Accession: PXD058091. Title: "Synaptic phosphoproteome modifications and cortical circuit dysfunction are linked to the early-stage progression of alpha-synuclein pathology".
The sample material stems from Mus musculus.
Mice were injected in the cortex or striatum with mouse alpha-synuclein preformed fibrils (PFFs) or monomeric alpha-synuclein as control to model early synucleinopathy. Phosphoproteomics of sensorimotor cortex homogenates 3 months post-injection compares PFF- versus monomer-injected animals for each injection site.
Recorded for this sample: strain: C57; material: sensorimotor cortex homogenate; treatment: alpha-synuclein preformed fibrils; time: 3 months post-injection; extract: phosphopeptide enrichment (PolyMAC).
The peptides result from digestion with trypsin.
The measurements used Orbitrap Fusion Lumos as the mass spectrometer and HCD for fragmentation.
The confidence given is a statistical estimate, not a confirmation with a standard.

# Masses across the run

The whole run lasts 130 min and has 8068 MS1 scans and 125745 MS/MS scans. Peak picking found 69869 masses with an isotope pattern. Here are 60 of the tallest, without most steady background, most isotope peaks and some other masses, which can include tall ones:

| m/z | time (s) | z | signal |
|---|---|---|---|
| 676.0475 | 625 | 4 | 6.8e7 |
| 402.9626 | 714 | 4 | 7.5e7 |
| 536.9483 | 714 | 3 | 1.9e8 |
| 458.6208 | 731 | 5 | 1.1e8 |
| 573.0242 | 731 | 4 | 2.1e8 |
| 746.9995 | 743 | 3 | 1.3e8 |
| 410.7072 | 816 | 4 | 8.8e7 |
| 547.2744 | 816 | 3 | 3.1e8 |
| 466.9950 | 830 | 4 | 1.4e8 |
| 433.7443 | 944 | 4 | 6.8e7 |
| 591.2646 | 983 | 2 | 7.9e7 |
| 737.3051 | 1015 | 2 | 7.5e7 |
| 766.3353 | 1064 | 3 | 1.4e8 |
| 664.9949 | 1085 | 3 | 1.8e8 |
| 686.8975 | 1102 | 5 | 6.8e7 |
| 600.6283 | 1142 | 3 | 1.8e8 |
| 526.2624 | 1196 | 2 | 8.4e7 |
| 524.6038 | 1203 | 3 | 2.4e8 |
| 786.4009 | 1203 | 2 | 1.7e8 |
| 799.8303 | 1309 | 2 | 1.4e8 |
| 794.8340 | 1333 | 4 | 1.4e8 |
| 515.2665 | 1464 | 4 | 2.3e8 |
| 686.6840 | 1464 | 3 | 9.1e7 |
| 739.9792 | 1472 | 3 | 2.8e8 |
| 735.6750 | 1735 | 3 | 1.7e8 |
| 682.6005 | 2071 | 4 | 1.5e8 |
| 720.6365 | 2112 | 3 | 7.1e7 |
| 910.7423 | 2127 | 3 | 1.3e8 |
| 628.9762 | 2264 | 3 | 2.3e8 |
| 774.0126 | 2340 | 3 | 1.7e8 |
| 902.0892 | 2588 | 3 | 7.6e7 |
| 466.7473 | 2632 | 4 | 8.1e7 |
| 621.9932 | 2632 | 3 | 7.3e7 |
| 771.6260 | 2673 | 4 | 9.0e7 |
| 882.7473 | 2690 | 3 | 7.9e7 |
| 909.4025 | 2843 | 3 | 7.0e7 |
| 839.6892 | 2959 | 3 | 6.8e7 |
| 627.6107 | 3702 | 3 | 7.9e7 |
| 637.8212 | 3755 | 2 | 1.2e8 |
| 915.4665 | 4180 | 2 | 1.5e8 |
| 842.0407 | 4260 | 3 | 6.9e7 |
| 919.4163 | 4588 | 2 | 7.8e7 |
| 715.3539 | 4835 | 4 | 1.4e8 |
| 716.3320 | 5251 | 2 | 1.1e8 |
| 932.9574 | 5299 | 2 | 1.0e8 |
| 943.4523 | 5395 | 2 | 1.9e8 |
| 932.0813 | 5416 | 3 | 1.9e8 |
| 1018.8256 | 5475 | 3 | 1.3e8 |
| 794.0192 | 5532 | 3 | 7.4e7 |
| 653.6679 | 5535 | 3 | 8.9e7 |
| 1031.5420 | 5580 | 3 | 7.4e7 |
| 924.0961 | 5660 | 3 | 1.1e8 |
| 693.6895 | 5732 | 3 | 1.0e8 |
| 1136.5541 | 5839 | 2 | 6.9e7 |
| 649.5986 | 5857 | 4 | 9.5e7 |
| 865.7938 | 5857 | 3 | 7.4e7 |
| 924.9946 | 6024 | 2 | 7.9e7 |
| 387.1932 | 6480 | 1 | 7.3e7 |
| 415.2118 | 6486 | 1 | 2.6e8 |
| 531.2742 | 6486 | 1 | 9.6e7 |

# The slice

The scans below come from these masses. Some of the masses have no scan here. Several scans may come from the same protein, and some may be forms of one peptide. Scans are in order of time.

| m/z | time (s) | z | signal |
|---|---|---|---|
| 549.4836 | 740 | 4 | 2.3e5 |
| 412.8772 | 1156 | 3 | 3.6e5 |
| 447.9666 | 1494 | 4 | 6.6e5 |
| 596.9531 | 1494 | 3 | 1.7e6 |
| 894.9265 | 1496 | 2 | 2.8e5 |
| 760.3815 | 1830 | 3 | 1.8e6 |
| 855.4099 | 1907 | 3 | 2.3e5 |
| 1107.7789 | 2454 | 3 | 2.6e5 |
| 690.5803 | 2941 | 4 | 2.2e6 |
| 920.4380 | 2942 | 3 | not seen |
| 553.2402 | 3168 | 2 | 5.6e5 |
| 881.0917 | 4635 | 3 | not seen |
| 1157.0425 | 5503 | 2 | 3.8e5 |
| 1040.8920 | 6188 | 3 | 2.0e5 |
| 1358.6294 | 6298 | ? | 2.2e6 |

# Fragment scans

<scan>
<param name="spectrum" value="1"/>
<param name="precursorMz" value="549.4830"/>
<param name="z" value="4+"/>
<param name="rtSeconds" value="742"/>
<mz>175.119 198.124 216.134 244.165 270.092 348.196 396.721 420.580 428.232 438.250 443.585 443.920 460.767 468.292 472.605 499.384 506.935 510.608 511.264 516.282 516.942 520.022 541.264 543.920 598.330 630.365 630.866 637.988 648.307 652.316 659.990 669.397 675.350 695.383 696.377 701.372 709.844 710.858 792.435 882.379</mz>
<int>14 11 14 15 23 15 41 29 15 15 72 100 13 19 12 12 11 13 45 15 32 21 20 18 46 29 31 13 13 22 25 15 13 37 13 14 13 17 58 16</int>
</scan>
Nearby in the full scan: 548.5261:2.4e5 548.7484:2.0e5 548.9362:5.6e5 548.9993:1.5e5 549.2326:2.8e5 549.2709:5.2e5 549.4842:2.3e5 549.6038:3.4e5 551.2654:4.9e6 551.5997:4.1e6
Assignment: no peptide assigned

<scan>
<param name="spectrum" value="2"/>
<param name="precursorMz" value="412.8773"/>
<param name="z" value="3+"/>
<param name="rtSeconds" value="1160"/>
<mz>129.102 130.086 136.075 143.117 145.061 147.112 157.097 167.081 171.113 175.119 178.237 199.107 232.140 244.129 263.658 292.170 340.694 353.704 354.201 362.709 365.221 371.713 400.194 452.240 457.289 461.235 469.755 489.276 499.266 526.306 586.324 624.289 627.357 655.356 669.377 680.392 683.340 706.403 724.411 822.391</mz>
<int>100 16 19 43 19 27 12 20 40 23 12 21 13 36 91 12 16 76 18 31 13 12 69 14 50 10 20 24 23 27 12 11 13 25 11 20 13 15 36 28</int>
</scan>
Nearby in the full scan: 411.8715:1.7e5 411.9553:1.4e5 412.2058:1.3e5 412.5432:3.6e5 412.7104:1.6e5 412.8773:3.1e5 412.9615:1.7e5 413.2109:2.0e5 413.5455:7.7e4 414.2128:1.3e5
Assignment: SGVAVPTS(+79.97)PKGR as its M+1 isotope
Posterior probability: 0.99
Protein: Programmed cell death protein 4 (Pdcd4, Q61823)
Peaks accounted for:
  145.061 b2
  175.119 y1
  232.140 y2
  244.129 b3
  263.658 y5-98(2+)
  362.709 y7-98(2+)
  457.289 y4
  461.235 y8(2+)
  526.306 y5-98
  624.289 y5
  627.357 y6-98
  724.411 y7-98
  822.391 y7

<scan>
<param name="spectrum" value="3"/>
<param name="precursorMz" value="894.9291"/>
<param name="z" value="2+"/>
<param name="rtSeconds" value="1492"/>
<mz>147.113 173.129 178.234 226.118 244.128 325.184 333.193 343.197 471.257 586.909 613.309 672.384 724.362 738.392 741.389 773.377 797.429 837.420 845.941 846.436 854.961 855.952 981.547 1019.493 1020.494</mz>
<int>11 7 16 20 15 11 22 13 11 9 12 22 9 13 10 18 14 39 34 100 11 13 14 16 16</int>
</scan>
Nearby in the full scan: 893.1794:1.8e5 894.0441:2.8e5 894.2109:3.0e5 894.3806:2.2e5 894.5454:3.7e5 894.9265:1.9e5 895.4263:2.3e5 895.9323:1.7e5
Assignment: DKVQDNHLS(+79.97)PNKWK
Posterior probability: 0.99
Protein: Potassium voltage-gated channel subfamily B member 1 (Kcnb1, Q03717)
Peaks accounted for:
  147.113 y1
  226.118 b2-18
  244.128 b2
  325.184 b3-18
  333.193 y2
  343.197 b3
  471.257 b4
  672.384 y5
  837.420 y13(2+)
  845.941 precursor-98(2+)
  1019.493 b9-98
  1020.494 b9-98+i

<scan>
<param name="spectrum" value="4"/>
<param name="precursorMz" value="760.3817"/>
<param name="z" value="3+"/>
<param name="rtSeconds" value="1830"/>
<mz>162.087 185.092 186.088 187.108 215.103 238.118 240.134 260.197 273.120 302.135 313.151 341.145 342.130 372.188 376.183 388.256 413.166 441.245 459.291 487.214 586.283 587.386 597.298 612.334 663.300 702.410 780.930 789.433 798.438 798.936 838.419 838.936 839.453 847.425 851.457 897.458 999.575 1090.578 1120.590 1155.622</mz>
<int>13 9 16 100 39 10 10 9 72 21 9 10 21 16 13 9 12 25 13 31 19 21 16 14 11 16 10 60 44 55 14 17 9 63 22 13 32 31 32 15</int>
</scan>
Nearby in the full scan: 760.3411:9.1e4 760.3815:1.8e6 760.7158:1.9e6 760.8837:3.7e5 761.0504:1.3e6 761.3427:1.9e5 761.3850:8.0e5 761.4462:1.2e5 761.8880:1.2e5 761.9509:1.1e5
Assignment: DVSGQVPSAGKSS(+79.97)PTVDKAQLK
Posterior probability: 0.75
Other contenders: DVSGQVPSAGKS(+79.97)SPTVDKAQLK - 0.20
Protein: Chloride channel CLIC-like protein 1 (Clcc1, Q99LI2)
Fragments explained for the first candidate:
  185.092 PS internal
  186.088 GQ internal
  187.108 a2
  215.103 b2
  260.197 y2
  273.120 SGQ internal
  302.135 b3
  313.151 PSAG internal
  341.145 b4-18
  372.188 VSGQ internal
  388.256 y3
  441.245 PSAGK internal
  459.291 y4
  487.214 b5
  586.283 b6
  587.386 y5
  612.334 PTVDKA internal
  702.410 y6
  798.438 y16-98(2+)
  798.936 y16-98(2+)+i
  838.419 y16-18(2+)
  847.425 y16(2+)
  897.458 b19-98(2+)
  999.575 y9
  1155.622 y11-98

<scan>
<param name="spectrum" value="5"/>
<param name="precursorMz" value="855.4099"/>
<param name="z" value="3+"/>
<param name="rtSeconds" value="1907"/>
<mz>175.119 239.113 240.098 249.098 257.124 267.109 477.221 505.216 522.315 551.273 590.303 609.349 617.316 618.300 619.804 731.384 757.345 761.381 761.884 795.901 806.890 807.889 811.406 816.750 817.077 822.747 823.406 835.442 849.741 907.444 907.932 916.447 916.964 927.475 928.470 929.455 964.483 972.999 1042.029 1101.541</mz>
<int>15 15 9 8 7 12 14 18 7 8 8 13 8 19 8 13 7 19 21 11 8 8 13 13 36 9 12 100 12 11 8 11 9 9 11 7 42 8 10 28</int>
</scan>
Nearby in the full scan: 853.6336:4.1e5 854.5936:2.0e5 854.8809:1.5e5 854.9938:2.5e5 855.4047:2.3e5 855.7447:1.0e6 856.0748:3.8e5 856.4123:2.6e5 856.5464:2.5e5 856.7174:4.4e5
Assignment: QQQHLLQS(+79.97)PVSHHEPESPHLR
Posterior probability: 0.98
Protein: Brefeldin A-inhibited guanine nucleotide-exchange protein 1 (Arfgef1, G3X9K3)
Peaks accounted for:
  175.119 y1
  239.113 b2-18
  240.098 b2-17
  249.098 HE-18 internal
  257.124 b2
  267.109 HE internal
  505.216 b4-17
  522.315 y4
  551.273 y9(2+)
  609.349 y5
  617.316 b5-18
  618.300 b5-17
  619.804 y10(2+)
  731.384 b6-17
  761.381 y13(2+)
  761.884 y13(2+)+i
  822.747 precursor-98(3+)
  835.442 y7
  849.741 precursor-17(3+)
  929.455 b16-98(2+)
  964.483 y8
  972.999 y17-98(2+)
  1101.541 y9

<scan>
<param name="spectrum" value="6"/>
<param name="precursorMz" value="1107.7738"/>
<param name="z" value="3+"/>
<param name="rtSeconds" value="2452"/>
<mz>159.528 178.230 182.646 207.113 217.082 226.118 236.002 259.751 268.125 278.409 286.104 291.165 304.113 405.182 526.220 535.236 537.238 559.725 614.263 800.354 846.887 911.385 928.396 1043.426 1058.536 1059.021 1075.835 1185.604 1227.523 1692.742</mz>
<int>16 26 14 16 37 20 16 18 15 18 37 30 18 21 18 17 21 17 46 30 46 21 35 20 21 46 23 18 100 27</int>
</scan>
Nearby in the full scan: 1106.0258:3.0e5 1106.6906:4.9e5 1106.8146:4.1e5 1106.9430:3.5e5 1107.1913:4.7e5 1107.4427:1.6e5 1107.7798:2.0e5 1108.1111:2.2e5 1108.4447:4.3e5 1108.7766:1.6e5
Assignment: TDSFSNTAS(+79.97)S(+79.97)PDATSPTGPLPSDQHQEDSGK
Posterior probability: 0.15
Other contenders: TDSFSNTASS(+79.97)PDATS(+79.97)PTGPLPSDQHQEDSGK - 0.15; TDSFSNTAS(+79.97)SPDATS(+79.97)PTGPLPSDQHQEDSGK - 0.15; TDSFSNT(+79.97)ASS(+79.97)PDATSPTGPLPSDQHQEDSGK - 0.05
Protein: Rho GTPase-activating protein 25 (Arhgap25, Q8BYW1), if the peptide is right
Fragments explained for the first candidate:
  217.082 b2
  268.125 y5(2+)
  286.104 b3-18
  291.165 y3
  304.113 b3
  535.236 y5
  614.263 y11(2+)
  800.354 y7
  846.887 y16(2+)
  911.385 y8-17
  928.396 y8
  1043.426 y9
  1227.523 y11

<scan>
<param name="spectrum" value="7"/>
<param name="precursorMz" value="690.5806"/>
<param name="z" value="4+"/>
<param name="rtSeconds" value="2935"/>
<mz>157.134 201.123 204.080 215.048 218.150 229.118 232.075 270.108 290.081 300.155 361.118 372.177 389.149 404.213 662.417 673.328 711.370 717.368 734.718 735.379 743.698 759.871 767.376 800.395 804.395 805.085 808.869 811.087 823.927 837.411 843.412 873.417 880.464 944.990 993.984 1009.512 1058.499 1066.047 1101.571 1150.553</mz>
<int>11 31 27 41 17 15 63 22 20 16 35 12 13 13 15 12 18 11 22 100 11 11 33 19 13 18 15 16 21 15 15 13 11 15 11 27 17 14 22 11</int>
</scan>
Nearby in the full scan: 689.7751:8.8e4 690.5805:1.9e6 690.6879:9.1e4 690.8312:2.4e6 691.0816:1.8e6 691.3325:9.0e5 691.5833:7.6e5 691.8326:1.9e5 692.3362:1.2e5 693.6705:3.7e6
Assignment: AC(+57.02)EVALEEIKVETEKQS(+79.97)PPHGEAK
Posterior probability: 0.98
Protein: Brefeldin A-inhibited guanine nucleotide-exchange protein 1 (Arfgef1, G3X9K3)
Peaks accounted for:
  201.123 y2-17
  204.080 a2
  218.150 y2
  229.118 EV internal
  232.075 b2
  290.081 C(+57.02)E internal
  300.155 EVA internal
  361.118 b3
  372.177 LEE internal
  389.149 C(+57.02)EV internal
  404.213 y4
  717.368 y7-18
  735.379 y7
  743.698 y19(3+)
  767.376 y20(3+)
  800.395 y21(3+)
  804.395 y8-98
  808.869 y14(2+)
  823.927 y15-98(2+)
  843.412 y22(3+)
  880.464 y16-98(2+)
  944.990 y17-98(2+)
  993.984 y17(2+)
  1009.512 y18-98(2+)
  1058.499 y18(2+)
  1066.047 y19-98(2+)
  1101.571 y20-98(2+)
  1150.553 y20(2+)

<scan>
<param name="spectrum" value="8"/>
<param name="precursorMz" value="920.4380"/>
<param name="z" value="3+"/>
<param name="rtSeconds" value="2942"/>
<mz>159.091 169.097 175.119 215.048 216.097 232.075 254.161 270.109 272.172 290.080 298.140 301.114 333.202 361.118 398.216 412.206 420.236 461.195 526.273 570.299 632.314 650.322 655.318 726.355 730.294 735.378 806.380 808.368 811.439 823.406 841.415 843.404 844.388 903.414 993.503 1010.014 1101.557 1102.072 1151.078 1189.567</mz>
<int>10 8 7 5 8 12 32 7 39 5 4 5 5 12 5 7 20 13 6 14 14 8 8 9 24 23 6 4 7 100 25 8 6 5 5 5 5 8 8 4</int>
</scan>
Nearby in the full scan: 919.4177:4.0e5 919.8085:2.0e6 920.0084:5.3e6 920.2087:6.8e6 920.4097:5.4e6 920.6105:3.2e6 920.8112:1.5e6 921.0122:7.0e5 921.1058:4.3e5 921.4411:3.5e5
Same neutral mass as scan 7, in a different charge state and at about the same time. Recurring here: scan 7's b2, b3 and y7.
Assignment: AC(+57.02)EVALEEIKVETEKQS(+79.97)PPHGEAK
Posterior probability: 0.55
Protein: Brefeldin A-inhibited guanine nucleotide-exchange protein 1 (Arfgef1, G3X9K3), if the peptide is right
Peaks accounted for:
  232.075 b2
  361.118 b3
  735.378 y7
  1101.557 y20-98(2+)

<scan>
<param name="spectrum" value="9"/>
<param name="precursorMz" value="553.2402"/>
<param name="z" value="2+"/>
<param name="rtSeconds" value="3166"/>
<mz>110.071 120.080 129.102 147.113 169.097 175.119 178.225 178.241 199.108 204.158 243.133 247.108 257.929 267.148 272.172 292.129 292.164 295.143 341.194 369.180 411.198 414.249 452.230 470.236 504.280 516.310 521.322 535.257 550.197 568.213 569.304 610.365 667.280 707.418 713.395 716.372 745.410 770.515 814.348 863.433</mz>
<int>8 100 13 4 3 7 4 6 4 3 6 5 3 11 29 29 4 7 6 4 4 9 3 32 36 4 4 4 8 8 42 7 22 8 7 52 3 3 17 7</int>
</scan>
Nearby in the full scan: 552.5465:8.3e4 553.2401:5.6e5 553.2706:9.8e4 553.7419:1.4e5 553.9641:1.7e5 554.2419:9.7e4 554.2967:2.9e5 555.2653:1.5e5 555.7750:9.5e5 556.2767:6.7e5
Assignment: SGFFVES(+79.97)PR
Posterior probability: 0.99
Protein: Potassium voltage-gated channel subfamily B member 1 (Kcnb1, Q03717)
Peaks accounted for:
  120.080 F immonium
  175.119 y1
  267.148 FF-28 internal
  272.172 y2
  292.129 b3
  295.143 FF internal
  341.194 y3-98
  470.236 y4-98
  550.197 y4-18
  568.213 y4
  569.304 y5-98
  667.280 y5
  716.372 y6-98
  814.348 y6
  863.433 y7-98

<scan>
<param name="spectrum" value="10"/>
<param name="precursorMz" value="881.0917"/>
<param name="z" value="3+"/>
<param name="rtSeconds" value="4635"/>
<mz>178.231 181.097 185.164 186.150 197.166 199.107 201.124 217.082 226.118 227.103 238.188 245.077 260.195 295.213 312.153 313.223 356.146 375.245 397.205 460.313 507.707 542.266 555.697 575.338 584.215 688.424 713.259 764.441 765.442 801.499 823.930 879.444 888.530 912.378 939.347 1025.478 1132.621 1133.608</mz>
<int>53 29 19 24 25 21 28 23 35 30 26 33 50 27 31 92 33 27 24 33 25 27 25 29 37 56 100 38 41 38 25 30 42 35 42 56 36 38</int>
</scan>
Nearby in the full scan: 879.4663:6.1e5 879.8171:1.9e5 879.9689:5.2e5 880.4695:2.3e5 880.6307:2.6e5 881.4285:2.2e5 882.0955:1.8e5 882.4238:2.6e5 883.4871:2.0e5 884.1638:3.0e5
Assignment: KAIPPGC(+57.02)GDEPEEEDESILDTVIK
Posterior probability: 0.90
Protein: Complexin-1 (Cplx1, P63040)
Peaks accounted for:
  260.195 y2
  295.213 b3-18
  313.223 b3
  356.146 EPE internal
  460.313 y4
  575.338 y5
  584.215 PPGC(+57.02)GD internal
  688.424 y6
  801.499 y7
  888.530 y8
  912.378 b17-17(2+)
  1025.478 b10
  1132.621 y10

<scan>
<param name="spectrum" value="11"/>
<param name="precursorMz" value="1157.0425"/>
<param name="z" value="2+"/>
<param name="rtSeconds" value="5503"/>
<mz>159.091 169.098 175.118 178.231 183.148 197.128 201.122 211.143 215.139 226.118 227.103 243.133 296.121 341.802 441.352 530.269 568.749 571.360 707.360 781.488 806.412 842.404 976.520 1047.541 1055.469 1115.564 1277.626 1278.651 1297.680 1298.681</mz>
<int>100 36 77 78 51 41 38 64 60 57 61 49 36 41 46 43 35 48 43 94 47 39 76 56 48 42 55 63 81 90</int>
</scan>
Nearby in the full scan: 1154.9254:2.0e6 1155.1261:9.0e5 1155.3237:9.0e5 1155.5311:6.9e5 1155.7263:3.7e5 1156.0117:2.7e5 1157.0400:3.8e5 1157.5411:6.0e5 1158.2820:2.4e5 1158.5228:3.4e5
Assignment: LELSGC(+57.02)NDFTEAGLWSSLSAR
Posterior probability: 0.90
Protein: F-box/LRR-repeat protein 16 (Fbxl16, A2RT62)
Peaks accounted for:
  159.091 W immonium
  175.118 y1
  215.139 a2
  243.133 b2
  806.412 y7
  976.520 y9
  1047.541 y10

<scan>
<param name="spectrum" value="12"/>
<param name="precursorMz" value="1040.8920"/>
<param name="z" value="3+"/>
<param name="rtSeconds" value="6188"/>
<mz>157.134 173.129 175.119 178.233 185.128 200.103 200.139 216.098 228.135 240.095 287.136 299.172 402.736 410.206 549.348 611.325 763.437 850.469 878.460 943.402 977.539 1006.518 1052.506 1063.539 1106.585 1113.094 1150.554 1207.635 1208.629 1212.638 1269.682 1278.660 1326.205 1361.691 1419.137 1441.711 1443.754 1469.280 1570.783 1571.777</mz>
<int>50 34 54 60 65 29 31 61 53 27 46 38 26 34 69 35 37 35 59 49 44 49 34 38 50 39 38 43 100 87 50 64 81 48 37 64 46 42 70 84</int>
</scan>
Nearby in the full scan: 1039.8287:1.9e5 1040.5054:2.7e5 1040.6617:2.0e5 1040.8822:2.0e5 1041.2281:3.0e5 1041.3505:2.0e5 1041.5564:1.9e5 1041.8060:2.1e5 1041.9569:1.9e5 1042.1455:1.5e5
Assignment: LASQANIAQVLAELKEYATEVDVDFVRK
Posterior probability: 0.90
Protein: AP-2 complex subunit beta (Ap2b1, Q9DBG3) (or a close relative)
Peaks accounted for:
  157.134 a2
  185.128 b2
  287.136 ASQ internal
  299.172 ANI internal
  549.348 y4
  763.437 y6
  878.460 y7
  977.539 y8
  1006.518 y17(2+)
  1063.539 b20-18(2+)
  1106.585 y9
  1113.094 b21-18(2+)
  1207.635 y10
  1278.660 y11
  1441.711 y12
  1570.783 y13
  1571.777 y13+i

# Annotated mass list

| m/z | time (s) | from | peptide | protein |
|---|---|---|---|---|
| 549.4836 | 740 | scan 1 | unknown | - |
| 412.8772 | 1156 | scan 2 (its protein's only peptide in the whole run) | SGVAVPTS(+79.97)PKGR as its M+1 isotope | Pdcd4 (rests on one peptide) |
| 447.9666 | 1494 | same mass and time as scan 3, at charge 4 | DKVQDNHLS(+79.97)PNKWK | Kcnb1 |
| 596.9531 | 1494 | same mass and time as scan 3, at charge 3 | DKVQDNHLS(+79.97)PNKWK | Kcnb1 |
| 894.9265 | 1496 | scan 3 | DKVQDNHLS(+79.97)PNKWK | Kcnb1 |
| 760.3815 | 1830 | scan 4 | DVSGQVPSAGKSS(+79.97)PTVDKAQLK (site uncertain) | Clcc1 |
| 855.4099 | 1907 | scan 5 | QQQHLLQS(+79.97)PVSHHEPESPHLR | Arfgef1 |
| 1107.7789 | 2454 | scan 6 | TDSFSNTAS(+79.97)S(+79.97)PDATSPTGPLPSDQHQEDSGK (only a guess) | Arhgap25, if the peptide is right |
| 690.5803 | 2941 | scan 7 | AC(+57.02)EVALEEIKVETEKQS(+79.97)PPHGEAK | Arfgef1 |
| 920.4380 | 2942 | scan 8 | AC(+57.02)EVALEEIKVETEKQS(+79.97)PPHGEAK (uncertain) | Arfgef1, if the peptide is right |
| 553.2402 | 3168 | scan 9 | SGFFVES(+79.97)PR | Kcnb1 |
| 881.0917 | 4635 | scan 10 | KAIPPGC(+57.02)GDEPEEEDESILDTVIK | Cplx1 |
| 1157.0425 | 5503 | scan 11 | LELSGC(+57.02)NDFTEAGLWSSLSAR | Fbxl16 |
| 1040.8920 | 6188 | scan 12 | LASQANIAQVLAELKEYATEVDVDFVRK | Ap2b1 (or a close relative) |
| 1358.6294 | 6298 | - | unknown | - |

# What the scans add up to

- Scans 3 and 9: 2 peptides of Potassium voltage-gated channel subfamily B member 1 (Kcnb1, Q03717). These scans cover residues 476-489 and 649-657 of its 857 residues.
- Scans 5 and 7: 2 peptides of Brefeldin A-inhibited guanine nucleotide-exchange protein 1 (Arfgef1, G3X9K3). These scans cover residues 36-59 and 227-247 of its 1846 residues. Scan 8 may belong here too.